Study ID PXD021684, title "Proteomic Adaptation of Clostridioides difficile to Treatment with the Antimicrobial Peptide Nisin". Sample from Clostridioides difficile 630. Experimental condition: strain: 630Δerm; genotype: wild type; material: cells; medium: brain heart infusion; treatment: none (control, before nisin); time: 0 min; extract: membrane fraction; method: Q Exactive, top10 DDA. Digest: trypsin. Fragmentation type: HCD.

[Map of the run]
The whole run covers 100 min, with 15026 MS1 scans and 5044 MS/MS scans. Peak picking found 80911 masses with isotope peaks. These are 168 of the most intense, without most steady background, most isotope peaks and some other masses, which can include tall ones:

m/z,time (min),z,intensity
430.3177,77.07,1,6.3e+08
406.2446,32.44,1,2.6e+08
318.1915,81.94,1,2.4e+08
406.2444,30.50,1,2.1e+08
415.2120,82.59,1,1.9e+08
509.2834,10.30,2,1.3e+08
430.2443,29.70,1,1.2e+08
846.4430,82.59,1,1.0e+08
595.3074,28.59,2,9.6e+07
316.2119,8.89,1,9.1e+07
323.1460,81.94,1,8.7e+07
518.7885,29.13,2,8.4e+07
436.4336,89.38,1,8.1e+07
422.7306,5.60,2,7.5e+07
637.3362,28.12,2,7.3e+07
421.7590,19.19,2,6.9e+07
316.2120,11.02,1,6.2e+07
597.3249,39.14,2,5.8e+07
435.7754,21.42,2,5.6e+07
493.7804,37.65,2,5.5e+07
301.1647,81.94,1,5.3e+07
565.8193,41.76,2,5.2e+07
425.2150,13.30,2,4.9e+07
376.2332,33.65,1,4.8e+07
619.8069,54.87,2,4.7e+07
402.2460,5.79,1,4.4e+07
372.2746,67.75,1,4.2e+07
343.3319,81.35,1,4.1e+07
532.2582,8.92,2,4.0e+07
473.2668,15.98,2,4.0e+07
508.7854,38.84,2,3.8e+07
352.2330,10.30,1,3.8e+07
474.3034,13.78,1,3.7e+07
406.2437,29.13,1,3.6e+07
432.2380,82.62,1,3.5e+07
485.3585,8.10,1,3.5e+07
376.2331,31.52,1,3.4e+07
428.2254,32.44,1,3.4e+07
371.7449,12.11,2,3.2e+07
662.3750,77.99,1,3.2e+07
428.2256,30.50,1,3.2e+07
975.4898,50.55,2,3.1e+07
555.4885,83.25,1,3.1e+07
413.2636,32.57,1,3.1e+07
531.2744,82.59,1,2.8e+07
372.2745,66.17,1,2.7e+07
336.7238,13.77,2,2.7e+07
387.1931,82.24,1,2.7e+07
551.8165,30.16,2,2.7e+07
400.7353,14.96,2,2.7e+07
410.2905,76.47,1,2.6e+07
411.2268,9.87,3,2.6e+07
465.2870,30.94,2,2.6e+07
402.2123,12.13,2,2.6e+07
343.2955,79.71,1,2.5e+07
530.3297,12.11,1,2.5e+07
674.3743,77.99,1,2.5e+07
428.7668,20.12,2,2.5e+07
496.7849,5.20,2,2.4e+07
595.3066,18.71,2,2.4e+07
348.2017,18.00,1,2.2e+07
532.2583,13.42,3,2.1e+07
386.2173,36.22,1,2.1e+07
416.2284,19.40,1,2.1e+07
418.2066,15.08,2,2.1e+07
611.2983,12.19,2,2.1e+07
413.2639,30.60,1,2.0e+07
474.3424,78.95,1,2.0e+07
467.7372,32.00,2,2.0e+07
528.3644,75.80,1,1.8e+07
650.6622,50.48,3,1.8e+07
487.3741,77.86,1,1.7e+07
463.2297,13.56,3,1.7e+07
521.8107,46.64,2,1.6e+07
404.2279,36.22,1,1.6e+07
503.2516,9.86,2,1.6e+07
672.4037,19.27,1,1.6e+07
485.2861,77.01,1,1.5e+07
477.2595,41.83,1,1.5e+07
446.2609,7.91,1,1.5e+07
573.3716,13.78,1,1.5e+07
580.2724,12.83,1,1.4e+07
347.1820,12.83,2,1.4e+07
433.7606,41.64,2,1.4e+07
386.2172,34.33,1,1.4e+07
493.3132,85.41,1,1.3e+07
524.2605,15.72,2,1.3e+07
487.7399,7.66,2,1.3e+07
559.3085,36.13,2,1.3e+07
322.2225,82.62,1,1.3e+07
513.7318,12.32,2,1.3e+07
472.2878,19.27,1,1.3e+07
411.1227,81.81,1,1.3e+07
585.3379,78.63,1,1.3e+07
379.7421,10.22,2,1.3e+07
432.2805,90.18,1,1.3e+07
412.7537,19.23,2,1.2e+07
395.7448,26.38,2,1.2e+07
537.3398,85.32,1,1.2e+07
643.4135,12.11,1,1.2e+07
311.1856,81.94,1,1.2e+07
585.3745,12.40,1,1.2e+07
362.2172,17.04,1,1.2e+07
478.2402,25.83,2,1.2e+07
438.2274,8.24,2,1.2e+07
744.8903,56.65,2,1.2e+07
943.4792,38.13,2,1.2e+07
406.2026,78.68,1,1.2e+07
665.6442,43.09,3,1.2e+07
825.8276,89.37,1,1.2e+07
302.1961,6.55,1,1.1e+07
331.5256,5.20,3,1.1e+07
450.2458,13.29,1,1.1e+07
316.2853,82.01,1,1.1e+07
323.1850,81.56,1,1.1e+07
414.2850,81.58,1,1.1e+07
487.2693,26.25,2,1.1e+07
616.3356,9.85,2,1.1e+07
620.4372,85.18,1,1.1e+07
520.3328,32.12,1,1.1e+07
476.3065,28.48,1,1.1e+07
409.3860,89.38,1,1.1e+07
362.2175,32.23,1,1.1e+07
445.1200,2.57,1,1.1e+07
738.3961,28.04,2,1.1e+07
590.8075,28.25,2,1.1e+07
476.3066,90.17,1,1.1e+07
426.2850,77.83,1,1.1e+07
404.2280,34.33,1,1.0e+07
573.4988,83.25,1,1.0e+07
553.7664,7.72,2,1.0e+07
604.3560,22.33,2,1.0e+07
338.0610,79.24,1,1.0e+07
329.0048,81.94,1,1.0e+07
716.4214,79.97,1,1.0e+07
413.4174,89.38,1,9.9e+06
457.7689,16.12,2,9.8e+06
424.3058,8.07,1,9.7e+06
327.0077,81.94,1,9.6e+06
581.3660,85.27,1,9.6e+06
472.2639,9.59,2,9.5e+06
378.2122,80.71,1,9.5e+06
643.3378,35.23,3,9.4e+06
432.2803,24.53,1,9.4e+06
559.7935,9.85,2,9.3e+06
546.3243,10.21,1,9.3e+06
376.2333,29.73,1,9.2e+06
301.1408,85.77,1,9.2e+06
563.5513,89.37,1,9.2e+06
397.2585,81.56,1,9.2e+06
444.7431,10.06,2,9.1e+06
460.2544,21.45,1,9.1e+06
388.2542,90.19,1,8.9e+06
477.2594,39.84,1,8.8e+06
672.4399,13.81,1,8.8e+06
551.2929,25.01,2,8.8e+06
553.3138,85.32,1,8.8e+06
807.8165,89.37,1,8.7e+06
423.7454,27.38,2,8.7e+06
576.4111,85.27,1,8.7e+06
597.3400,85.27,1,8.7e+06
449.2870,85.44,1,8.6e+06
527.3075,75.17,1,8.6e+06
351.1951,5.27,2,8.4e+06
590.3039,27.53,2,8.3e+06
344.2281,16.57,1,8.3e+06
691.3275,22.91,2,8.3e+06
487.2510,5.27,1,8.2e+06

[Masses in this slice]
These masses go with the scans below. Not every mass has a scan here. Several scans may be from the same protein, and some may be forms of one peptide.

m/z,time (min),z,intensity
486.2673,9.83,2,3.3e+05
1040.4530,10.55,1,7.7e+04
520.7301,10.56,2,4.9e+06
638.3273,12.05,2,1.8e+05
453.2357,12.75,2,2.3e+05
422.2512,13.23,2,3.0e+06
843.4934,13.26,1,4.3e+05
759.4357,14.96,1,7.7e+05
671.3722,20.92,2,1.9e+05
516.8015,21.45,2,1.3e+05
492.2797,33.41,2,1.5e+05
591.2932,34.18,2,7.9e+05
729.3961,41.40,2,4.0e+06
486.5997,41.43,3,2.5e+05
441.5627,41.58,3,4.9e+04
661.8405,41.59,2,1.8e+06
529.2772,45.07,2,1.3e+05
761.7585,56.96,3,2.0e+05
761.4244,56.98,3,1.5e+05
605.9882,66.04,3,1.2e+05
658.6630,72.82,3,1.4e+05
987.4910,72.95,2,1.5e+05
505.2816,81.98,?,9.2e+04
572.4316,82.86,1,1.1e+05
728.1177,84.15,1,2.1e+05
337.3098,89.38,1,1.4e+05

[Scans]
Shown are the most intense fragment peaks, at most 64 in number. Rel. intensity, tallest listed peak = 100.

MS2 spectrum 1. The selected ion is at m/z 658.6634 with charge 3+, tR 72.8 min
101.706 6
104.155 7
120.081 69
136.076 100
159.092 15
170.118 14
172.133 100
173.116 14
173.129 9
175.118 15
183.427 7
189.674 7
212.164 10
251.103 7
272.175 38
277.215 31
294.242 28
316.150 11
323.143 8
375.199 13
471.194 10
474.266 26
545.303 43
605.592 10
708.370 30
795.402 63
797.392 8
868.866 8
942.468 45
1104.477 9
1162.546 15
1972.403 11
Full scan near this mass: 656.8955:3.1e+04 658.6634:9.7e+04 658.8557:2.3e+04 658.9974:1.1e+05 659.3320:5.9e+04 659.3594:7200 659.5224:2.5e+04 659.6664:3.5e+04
Interpretation: WISSAGPLGYFSYAVAER, highly likely, 90%
Protein: PTS system, glucose-like IIBC component (CD630_30300, Q184L8)
Marked peaks: 120.08 immonium F; 136.08 immonium Y; 159.09 immonium W; 175.12 y1; 251.10 internal SY; 272.18 a2; 375.20 y3; 474.27 y4; 545.30 y5; 708.37 y6; 795.40 y7; 942.47 y8; 1162.55 y10

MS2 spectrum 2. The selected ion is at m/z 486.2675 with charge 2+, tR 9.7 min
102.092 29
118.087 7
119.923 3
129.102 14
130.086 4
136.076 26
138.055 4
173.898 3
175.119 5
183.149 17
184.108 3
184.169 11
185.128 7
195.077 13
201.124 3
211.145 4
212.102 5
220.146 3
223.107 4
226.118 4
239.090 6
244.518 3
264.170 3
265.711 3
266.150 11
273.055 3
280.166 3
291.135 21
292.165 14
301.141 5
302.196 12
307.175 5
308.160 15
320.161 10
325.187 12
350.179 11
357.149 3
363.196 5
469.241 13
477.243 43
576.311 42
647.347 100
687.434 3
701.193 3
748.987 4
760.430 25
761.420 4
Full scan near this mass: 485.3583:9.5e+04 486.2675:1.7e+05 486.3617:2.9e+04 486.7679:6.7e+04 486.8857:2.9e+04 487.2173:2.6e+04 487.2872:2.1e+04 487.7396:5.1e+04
Interpretation: NPIAVNSTR, almost certain, 99%
Protein: Quaternary amine transport ATP-binding protein (opuCA, Q18A90)
Marked peaks: 175.12 y1; 183.15 internal PI-28; 184.11 a2; 185.13 internal IA; 195.08 b2-17; 211.15 internal PI; 212.10 b2; 307.18 b3-18; 308.16 b3-17; 325.19 b3; 363.20 y3; 477.24 y4; 576.31 y5; 647.35 y6; 760.43 y7

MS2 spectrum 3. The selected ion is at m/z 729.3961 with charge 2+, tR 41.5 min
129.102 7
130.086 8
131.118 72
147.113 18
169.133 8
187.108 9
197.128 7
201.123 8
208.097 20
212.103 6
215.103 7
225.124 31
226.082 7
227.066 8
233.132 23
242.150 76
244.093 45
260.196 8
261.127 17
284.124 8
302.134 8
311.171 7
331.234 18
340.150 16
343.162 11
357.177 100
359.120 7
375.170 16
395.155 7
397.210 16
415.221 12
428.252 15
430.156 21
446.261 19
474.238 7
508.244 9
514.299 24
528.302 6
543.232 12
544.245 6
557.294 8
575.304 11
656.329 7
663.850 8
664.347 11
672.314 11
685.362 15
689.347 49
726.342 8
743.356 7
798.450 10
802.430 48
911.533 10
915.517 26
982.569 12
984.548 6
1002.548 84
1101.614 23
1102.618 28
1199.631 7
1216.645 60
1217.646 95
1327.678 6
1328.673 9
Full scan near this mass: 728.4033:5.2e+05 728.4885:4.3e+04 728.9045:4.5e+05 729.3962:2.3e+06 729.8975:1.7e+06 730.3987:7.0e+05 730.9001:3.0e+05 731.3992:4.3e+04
Interpretation: LQDVSLINEDAIK, almost certain, 99%
Protein: PTS system, glucose-like IIBC component (CD630_30300, Q184L8)
Marked peaks: 129.10 y1-18; 130.09 y1-17; 147.11 y1; 187.11 internal VS; 201.12 internal SL; 215.10 internal DV; 225.12 b2-17; 242.15 b2; 244.09 internal QD; 260.20 y2; 284.12 internal DVS-18; 302.13 internal DVS; 331.23 y3; 340.15 b3-17; 343.16 internal QDV; 357.18 b3; 359.12 internal NED; 415.22 internal DVSL; 428.25 y4-18; 430.16 internal NEDA; 446.26 y4; 557.29 y5-18; 575.30 y5; 663.85 y12-18(2+); 664.35 y12-17(2+); 672.31 y6-17; 689.35 y6; 802.43 y7; 915.52 y8; 1002.55 y9; 1101.61 y10; 1102.62 y10+i; 1216.65 y11; 1327.68 y12-17; 1328.67 y12-17+i

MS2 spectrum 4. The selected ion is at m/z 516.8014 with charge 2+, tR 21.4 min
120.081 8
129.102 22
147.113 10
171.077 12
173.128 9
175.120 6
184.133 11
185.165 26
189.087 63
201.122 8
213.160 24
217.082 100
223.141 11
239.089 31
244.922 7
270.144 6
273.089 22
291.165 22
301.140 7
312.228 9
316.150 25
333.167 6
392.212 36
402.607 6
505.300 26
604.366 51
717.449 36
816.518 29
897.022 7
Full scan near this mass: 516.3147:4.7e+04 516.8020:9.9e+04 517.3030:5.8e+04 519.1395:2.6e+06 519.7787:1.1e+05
Interpretation: SEVIVITSGK, almost certain, 99%
Protein: Septum site-determining protein MinD (minD, Q18B12)
Marked peaks: 129.10 y1-18; 147.11 y1; 185.17 internal VI-28; 189.09 a2; 213.16 internal VI; 217.08 b2; 291.17 y3; 312.23 internal VIV; 316.15 b3; 392.21 y4; 505.30 y5; 604.37 y6; 717.45 y7; 816.52 y8

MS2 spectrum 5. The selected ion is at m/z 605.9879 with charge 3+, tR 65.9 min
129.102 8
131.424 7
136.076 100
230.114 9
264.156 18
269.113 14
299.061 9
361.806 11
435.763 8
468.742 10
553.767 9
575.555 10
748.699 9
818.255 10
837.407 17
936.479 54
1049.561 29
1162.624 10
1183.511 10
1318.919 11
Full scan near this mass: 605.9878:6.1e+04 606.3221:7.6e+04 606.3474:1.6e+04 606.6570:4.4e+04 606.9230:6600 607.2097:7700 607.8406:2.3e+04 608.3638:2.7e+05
Interpretation: LDEHTIQVIIGTQVYS, highly likely, 90%
Protein: PTS system, glucose-like IIBC component (CD630_30300, Q184L8)
Marked peaks: 136.08 immonium Y; 230.11 internal TQ; 269.11 y2; 468.74 b8(2+); 837.41 b7; 936.48 b8; 1049.56 b9

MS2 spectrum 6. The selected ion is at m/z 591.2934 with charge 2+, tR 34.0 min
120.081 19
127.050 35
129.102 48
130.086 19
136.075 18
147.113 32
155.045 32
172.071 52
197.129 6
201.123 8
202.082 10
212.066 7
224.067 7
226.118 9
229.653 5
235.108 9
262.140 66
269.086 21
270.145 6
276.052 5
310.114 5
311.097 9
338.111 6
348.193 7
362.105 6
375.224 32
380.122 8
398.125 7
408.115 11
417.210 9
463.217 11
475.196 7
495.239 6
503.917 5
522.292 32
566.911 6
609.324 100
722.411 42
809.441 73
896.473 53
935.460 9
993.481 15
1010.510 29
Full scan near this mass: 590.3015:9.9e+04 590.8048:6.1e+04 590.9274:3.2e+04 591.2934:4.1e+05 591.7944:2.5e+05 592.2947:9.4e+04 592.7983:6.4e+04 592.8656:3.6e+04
Interpretation: NSSNGSLFLDK, highly likely, 95%
Protein: TP901 family phage tail tape measure protein (SAMEA1402399_03836, A0AB74QIF6)
Marked peaks: 120.08 immonium F; 129.10 y1-18; 130.09 y1-17; 147.11 y1; 202.08 b2; 262.14 y2; 348.19 internal SLF; 375.22 y3; 522.29 y4; 722.41 y6

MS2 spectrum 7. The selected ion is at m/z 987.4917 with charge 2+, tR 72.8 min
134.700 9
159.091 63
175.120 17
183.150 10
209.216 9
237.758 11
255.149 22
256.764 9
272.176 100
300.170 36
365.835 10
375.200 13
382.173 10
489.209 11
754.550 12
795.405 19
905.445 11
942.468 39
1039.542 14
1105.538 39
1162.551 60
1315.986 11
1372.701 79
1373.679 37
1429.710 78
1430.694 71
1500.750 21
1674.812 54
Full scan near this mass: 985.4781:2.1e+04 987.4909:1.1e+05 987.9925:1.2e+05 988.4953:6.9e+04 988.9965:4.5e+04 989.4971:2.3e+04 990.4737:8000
Same neutral mass as scan 1, in a different charge state and at about the same time. The peaks in common include that scan's y1, y3, y7, y8 and y10.
Interpretation: WISSAGPLGYFSYAVAER, almost certain, 99%
Protein: PTS system, glucose-like IIBC component (CD630_30300, Q184L8)
Marked peaks: 159.09 immonium W; 175.12 y1; 272.18 a2; 300.17 b2; 375.20 y3; 795.41 y7; 942.47 y8; 1105.54 y9; 1162.55 y10; 1372.70 y12; 1429.71 y13; 1500.75 y14; 1674.81 y16

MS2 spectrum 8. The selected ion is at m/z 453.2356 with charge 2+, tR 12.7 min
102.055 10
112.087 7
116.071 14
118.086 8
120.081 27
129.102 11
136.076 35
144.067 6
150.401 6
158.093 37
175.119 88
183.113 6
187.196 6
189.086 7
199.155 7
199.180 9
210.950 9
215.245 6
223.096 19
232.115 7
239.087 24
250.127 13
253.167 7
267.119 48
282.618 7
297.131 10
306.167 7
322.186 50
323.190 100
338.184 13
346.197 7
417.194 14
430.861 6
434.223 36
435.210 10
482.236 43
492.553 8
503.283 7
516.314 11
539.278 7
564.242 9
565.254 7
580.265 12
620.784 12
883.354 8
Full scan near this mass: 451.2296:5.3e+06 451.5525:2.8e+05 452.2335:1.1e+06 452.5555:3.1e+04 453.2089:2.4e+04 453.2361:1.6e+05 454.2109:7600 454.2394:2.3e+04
Interpretation: no reliable match

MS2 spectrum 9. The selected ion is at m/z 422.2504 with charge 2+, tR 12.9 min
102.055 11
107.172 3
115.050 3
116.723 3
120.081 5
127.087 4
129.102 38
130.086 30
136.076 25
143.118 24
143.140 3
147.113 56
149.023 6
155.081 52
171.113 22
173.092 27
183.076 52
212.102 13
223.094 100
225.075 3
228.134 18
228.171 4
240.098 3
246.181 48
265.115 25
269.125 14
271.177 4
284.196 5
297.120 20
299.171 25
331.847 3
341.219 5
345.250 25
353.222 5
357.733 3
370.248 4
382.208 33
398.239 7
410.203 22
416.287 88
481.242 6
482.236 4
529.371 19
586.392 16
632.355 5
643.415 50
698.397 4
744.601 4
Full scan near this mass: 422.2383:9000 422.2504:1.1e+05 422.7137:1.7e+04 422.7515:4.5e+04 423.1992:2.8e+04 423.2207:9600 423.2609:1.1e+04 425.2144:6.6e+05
Interpretation: EAGGIAVVK, almost certain, 99%
Protein: PTS system, glucose-like IIBC component (CD630_30300, Q184L8)
Marked peaks: 102.06 a1; 115.05 internal GG; 129.10 y1-18; 130.09 y1-17; 143.12 internal GI-28; 147.11 y1; 171.11 internal GI; 173.09 a2; 183.08 b2-18; 228.13 internal GGI; 228.17 y2-18; 240.10 b3-18; 246.18 y2; 284.20 internal IAV; 297.12 b4-18; 299.17 internal AGGI; 341.22 internal GIAV; 345.25 y3; 357.73 y8(2+); 410.20 b5-18; 416.29 y4; 481.24 b6-18; 529.37 y5; 586.39 y6; 643.42 y7

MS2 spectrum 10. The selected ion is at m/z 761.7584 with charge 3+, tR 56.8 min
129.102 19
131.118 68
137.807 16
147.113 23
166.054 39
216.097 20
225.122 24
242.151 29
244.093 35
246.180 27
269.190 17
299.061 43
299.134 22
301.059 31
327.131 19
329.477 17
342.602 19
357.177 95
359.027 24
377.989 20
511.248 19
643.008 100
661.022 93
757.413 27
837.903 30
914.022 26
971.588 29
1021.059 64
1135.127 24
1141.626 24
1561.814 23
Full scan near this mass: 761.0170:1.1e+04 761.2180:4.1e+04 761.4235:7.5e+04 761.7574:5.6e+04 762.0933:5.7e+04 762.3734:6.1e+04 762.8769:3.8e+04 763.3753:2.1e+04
Interpretation: LQDVSLINEDAIKEAGGIAVVK via the M+1 peak, highly likely, 90%
Protein: PTS system, glucose-like IIBC component (CD630_30300, Q184L8)
Marked peaks: 129.10 y1-18; 147.11 y1; 225.12 b2-17; 242.15 b2; 246.18 y2; 357.18 b3; 757.41 y15(2+); 914.02 y18(2+); 971.59 y10; 1021.06 y20(2+); 1141.63 p(2+)

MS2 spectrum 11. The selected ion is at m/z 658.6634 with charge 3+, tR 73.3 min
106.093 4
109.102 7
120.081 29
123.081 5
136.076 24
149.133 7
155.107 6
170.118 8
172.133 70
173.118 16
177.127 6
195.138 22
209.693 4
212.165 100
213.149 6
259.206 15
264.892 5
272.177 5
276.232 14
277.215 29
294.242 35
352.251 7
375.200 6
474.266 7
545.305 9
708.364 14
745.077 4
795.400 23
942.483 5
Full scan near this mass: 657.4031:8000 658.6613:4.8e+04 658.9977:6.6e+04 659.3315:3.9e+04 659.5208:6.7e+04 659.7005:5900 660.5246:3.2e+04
The same precursor as scan 1. Shared peaks include that scan's y3, y4, y5, y6, y7 and y8.
Interpretation: WISSAGPLGYFSYAVAER, highly likely, 90%
Protein: PTS system, glucose-like IIBC component (CD630_30300, Q184L8)
Marked peaks: 120.08 immonium F; 136.08 immonium Y; 272.18 a2; 375.20 y3; 474.27 y4; 545.31 y5; 708.36 y6; 795.40 y7; 942.48 y8

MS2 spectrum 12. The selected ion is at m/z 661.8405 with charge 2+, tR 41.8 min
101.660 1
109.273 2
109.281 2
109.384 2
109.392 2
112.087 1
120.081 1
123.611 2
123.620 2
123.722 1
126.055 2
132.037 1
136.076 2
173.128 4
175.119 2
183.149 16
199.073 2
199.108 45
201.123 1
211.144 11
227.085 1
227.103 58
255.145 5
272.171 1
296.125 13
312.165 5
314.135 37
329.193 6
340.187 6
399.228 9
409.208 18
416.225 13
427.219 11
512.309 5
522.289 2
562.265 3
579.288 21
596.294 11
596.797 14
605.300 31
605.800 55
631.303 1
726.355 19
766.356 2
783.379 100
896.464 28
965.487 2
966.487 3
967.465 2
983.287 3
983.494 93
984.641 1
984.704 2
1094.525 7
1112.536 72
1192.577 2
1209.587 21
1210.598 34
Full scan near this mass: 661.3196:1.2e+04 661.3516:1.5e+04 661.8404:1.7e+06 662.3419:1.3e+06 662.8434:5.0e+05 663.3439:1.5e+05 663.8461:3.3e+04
Interpretation: IPESLGFYSGPR, almost certain, 99%
Protein: PTS system, glucose-like IIBC component (CD630_30300, Q184L8)
Marked peaks: 112.09 immonium R-17; 120.08 immonium F; 136.08 immonium Y; 173.13 internal SL-28; 175.12 y1; 183.15 a2; 199.11 internal PE-28; 201.12 internal SL; 211.14 b2; 227.10 internal PE; 255.15 y2-17; 272.17 y2; 296.13 internal PES-18; 312.17 y3-17; 314.14 internal PES; 329.19 y3; 340.19 b3; 409.21 b4-18; 416.23 y4; 427.22 b4; 522.29 b5-18; 562.27 y5-17; 579.29 y5; 596.29 y11-18(2+); 596.80 y11-18(2+)+i; 605.30 y11(2+); 726.36 y6; 766.36 y7-17; 783.38 y7; 896.46 y8; 965.49 y9-18; 983.49 y9; 1094.53 y10-18; 1112.54 y10; 1209.59 y11

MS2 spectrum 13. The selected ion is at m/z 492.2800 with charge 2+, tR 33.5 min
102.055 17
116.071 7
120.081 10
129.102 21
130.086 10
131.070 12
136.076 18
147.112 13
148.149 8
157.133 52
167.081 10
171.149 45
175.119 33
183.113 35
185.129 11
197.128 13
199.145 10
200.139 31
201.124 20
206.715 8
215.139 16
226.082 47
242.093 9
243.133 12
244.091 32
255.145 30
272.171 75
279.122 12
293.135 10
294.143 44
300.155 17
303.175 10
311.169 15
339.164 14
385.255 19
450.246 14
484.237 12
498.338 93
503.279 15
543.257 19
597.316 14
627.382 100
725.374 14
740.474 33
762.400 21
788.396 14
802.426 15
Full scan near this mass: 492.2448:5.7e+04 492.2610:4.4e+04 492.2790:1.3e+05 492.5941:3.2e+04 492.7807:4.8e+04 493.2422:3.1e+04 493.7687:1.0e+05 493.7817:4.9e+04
Interpretation: ENIELIPR, almost certain, 99%
Protein: Quaternary amine transport ATP-binding protein (opuCA, Q18A90)
Marked peaks: 102.06 a1; 175.12 y1; 215.14 internal IE-28; 226.08 b2-18; 243.13 internal IE; 244.09 b2; 255.15 y2-17; 272.17 y2; 339.16 b3-18; 385.26 y3; 498.34 y4; 627.38 y5; 740.47 y6

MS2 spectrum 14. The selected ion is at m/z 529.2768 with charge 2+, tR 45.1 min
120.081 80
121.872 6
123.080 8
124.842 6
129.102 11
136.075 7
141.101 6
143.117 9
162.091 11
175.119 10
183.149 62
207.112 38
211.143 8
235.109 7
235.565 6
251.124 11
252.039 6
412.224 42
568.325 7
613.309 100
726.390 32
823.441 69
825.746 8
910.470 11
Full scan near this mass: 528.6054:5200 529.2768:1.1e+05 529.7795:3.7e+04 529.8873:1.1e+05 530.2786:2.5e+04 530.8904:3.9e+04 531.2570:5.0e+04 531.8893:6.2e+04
Interpretation: FSPIQFYR, almost certain, 99%
Protein: Protein DltD (dltD, Q183U1)
Marked peaks: 120.08 immonium F; 136.08 immonium Y; 175.12 y1; 183.15 internal PI-28; 207.11 a2; 211.14 internal PI; 235.11 b2; 412.22 y6(2+); 613.31 y4; 726.39 y5; 823.44 y6; 910.47 y7

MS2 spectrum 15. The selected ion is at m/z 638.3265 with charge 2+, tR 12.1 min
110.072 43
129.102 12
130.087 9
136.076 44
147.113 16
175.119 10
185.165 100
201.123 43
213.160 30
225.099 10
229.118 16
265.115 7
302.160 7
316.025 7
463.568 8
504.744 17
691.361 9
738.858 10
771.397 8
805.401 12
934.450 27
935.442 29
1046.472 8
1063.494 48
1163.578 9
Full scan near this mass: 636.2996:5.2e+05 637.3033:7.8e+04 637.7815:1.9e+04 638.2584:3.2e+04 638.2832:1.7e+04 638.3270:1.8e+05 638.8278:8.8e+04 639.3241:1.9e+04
Interpretation: IVEENSTNELK, highly likely, 95%
Protein: Diguanylate kinase signaling protein (CD630_28870, Q183X4)
Marked peaks: 129.10 y1-18; 130.09 y1-17; 147.11 y1; 185.17 a2; 201.12 internal VE-28; 213.16 b2; 229.12 internal VE; 691.36 y6; 805.40 y7; 934.45 y8; 1046.47 y9-17; 1063.49 y9

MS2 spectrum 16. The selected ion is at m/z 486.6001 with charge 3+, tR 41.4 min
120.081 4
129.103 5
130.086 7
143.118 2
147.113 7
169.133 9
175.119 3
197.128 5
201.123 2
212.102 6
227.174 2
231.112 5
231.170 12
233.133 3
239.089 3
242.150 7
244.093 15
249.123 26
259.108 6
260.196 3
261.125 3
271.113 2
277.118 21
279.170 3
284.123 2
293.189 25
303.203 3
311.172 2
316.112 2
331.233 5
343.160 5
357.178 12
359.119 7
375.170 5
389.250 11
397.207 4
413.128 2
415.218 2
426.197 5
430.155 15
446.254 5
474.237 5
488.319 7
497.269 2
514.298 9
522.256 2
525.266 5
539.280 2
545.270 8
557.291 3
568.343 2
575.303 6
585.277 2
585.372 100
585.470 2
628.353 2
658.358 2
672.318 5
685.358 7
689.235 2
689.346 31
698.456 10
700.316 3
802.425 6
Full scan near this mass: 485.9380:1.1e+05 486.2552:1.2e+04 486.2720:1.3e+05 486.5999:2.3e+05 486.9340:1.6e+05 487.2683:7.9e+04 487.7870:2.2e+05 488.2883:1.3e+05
The same neutral mass as scan 3, at another charge and at about the same time. Shared peaks include that scan's b3, y1, y2, y3, y4, y5, y6 and y7.
Interpretation: LQDVSLINEDAIK, almost certain, 99%
Protein: PTS system, glucose-like IIBC component (CD630_30300, Q184L8)
Marked peaks: 129.10 y1-18; 130.09 y1-17; 147.11 y1; 242.15 b2; 260.20 y2; 316.11 internal EDA; 331.23 y3; 343.16 internal QDV; 357.18 b3; 359.12 internal NED; 415.22 internal DVSL; 430.16 internal NEDA; 446.25 y4; 525.27 b5-18; 557.29 y5-18; 575.30 y5; 672.32 y6-17; 689.35 y6; 802.43 y7

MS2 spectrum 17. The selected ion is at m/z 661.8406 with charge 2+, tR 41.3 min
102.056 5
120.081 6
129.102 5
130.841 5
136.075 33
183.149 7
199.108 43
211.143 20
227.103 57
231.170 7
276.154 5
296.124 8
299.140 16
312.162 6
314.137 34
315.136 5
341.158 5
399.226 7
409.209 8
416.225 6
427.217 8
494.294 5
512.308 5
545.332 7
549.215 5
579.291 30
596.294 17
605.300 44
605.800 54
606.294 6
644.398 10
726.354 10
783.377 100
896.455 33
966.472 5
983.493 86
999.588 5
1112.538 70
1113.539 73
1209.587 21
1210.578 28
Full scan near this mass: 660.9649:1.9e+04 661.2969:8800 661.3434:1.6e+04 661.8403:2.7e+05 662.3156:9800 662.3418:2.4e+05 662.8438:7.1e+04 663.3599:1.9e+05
Same precursor as scan 12. Shared peaks include scan 12's y5, y6, y7, y8, y9, y10, y11 and y11(2+).
Interpretation: IPESLGFYSGPR, almost certain, 99%
Protein: PTS system, glucose-like IIBC component (CD630_30300, Q184L8)
Marked peaks: 102.06 immonium E; 120.08 immonium F; 136.08 immonium Y; 183.15 a2; 199.11 internal PE-28; 211.14 b2; 227.10 internal PE; 312.16 y3-17; 399.23 a4; 409.21 b4-18; 416.23 y4; 427.22 b4; 579.29 y5; 596.29 y11-18(2+); 605.30 y11(2+); 605.80 y11(2+)+i; 726.35 y6; 783.38 y7; 896.46 y8; 966.47 y9-17; 983.49 y9; 1112.54 y10; 1113.54 y10+i; 1209.59 y11

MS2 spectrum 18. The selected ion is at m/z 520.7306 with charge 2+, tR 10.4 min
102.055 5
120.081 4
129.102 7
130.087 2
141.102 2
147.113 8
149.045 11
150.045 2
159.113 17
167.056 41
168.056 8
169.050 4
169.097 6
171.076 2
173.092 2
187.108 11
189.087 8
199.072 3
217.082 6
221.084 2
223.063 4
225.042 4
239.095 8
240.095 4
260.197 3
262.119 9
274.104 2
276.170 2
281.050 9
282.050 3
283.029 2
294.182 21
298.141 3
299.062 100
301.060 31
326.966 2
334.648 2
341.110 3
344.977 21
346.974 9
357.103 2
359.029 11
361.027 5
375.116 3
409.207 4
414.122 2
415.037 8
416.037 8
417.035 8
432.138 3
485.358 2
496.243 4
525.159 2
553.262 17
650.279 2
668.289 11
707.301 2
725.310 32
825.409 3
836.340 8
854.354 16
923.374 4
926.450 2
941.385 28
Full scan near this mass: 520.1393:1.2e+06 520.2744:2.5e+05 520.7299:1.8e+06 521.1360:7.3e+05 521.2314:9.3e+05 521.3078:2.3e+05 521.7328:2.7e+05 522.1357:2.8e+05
Interpretation: VSEGN[+0.9840]GSDFK, almost certain, 99%
Protein: PTS system, glucose-like IIBC component (CD630_30300, Q184L8)
Marked peaks: 102.06 immonium E; 120.08 immonium F; 129.10 y1-18; 130.09 y1-17; 147.11 y1; 159.11 a2; 169.10 b2-18; 187.11 b2; 274.10 internal SEG; 276.17 y2-18; 294.18 y2; 298.14 b3-18; 334.65 y6(2+); 375.12 internal N[+0.9840]GSD; 409.21 y3; 496.24 y4; 553.26 y5; 650.28 y6-18; 668.29 y6; 707.30 y7-18; 725.31 y7; 836.34 y8-18; 854.35 y8; 923.37 y9-18; 941.39 y9

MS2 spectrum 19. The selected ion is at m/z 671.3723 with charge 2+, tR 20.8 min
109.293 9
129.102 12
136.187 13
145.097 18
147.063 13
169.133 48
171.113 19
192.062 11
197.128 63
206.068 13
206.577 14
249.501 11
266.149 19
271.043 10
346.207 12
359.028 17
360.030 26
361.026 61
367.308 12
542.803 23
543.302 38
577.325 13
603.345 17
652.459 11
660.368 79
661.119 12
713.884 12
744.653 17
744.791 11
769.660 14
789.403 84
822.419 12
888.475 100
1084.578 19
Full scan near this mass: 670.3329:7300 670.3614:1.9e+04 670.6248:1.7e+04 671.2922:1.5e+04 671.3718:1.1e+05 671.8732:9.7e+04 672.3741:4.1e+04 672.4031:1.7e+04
Interpretation: LGSPVVEGASVQAK, almost certain, 99%
Protein: Large ribosomal subunit protein bL21 (rplU, Q18B24)
Marked peaks: 129.10 y1-18; 169.13 internal PV-28; 171.11 b2; 197.13 internal PV; 346.21 y3; 542.80 y11(2+); 603.35 y6; 660.37 y7; 789.40 y8; 888.48 y9

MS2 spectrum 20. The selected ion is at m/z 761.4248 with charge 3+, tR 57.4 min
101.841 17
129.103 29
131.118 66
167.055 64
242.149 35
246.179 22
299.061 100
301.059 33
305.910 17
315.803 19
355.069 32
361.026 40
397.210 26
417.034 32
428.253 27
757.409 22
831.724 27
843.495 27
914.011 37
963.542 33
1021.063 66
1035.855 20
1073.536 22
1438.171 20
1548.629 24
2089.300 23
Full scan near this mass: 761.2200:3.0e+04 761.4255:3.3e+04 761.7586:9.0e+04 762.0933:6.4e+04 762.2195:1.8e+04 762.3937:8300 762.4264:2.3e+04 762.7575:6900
Interpretation: LQDVSLINEDAIKEAGGIAVVK, highly likely, 90%
Protein: PTS system, glucose-like IIBC component (CD630_30300, Q184L8)
Marked peaks: 129.10 y1-18; 242.15 b2; 246.18 y2; 757.41 y15(2+); 843.50 y9; 914.01 y18(2+); 963.54 y19(2+); 1021.06 y20(2+)

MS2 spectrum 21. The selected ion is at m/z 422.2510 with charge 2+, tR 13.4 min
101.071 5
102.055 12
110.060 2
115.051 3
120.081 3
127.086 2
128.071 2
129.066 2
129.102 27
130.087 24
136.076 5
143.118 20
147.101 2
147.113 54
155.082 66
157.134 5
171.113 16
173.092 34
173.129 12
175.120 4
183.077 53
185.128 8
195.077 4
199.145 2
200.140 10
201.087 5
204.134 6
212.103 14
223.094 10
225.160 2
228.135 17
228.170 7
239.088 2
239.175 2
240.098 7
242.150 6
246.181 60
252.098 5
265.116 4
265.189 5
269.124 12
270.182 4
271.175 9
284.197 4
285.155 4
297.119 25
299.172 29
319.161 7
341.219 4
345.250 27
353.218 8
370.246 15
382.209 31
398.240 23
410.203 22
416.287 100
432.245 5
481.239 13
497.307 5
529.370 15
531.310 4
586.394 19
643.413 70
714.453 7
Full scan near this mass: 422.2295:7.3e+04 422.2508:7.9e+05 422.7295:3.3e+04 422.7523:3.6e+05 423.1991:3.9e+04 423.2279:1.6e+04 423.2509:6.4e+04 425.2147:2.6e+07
Same precursor as scan 9. Shared peaks include that scan's y1, y2, y3, y4, y5, y6 and y7.
Interpretation: EAGGIAVVK, almost certain, 99%
Protein: PTS system, glucose-like IIBC component (CD630_30300, Q184L8)
Marked peaks: 101.07 internal AG-28; 102.06 a1; 115.05 internal GG; 129.07 internal AG; 129.10 y1-18; 130.09 y1-17; 143.12 internal GI-28; 147.11 y1; 157.13 internal IA-28; 171.11 internal GI; 173.09 a2; 183.08 b2-18; 185.13 internal IA; 199.15 internal VV; 201.09 b2; 228.14 internal GGI; 228.17 y2-18; 240.10 b3-18; 242.15 internal GIA; 246.18 y2; 265.19 y5(2+); 270.18 internal AVV; 284.20 internal IAV; 297.12 b4-18; 299.17 internal AGGI; 341.22 internal GIAV; 345.25 y3; 410.20 b5-18; 416.29 y4; 481.24 b6-18; 529.37 y5; 586.39 y6; 643.41 y7; 714.45 y8

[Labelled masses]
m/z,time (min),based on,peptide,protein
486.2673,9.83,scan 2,NPIAVNSTR,opuCA
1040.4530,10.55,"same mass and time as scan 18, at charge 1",VSEGN[+0.9840]GSDFK,"PTS system, glucose-like IIBC component (Q184L8)"
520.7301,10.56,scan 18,VSEGN[+0.9840]GSDFK,"PTS system, glucose-like IIBC component (Q184L8)"
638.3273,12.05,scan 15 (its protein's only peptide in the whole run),IVEENSTNELK,Diguanylate kinase signaling protein (Q183X4) (rests on one peptide)
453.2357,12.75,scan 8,no label,-
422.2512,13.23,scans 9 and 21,EAGGIAVVK,"PTS system, glucose-like IIBC component (Q184L8)"
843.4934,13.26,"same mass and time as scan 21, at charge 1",EAGGIAVVK,"PTS system, glucose-like IIBC component (Q184L8)"
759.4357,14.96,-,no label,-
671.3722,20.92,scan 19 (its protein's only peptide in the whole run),LGSPVVEGASVQAK,rplU (rests on one peptide)
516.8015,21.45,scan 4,SEVIVITSGK,minD
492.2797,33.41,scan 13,ENIELIPR,opuCA
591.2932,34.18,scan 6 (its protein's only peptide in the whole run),NSSNGSLFLDK,TP901 family phage tail tape measure protein (A0AB74QIF6) (rests on one peptide)
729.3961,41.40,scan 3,LQDVSLINEDAIK,"PTS system, glucose-like IIBC component (Q184L8)"
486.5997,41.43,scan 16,LQDVSLINEDAIK,"PTS system, glucose-like IIBC component (Q184L8)"
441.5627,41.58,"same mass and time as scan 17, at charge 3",IPESLGFYSGPR,"PTS system, glucose-like IIBC component (Q184L8)"
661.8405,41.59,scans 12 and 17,IPESLGFYSGPR,"PTS system, glucose-like IIBC component (Q184L8)"
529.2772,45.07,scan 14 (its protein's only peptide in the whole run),FSPIQFYR,dltD (rests on one peptide)
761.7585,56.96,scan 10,LQDVSLINEDAIKEAGGIAVVK via the M+1 peak,"PTS system, glucose-like IIBC component (Q184L8)"
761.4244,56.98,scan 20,LQDVSLINEDAIKEAGGIAVVK,"PTS system, glucose-like IIBC component (Q184L8)"
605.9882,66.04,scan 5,LDEHTIQVIIGTQVYS,"PTS system, glucose-like IIBC component (Q184L8)"
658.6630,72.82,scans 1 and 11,WISSAGPLGYFSYAVAER,"PTS system, glucose-like IIBC component (Q184L8)"
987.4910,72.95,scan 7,WISSAGPLGYFSYAVAER,"PTS system, glucose-like IIBC component (Q184L8)"
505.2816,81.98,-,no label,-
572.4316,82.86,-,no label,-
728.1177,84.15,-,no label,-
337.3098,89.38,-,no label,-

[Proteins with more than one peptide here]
- Scans 1, 3, 5, 7, 9, 10, 11, 12, 16, 17, 18, 20 and 21: 7 peptides of PTS system, glucose-like IIBC component (CD630_30300, Q184L8). These scans cover residues 165-176, 210-227, 427-436 and 470-507 of its 525 residues.
- Scans 2 and 13: 2 peptides of Quaternary amine transport ATP-binding protein (opuCA, Q18A90). These scans cover residues 94-101 and 258-266 of its 378 residues.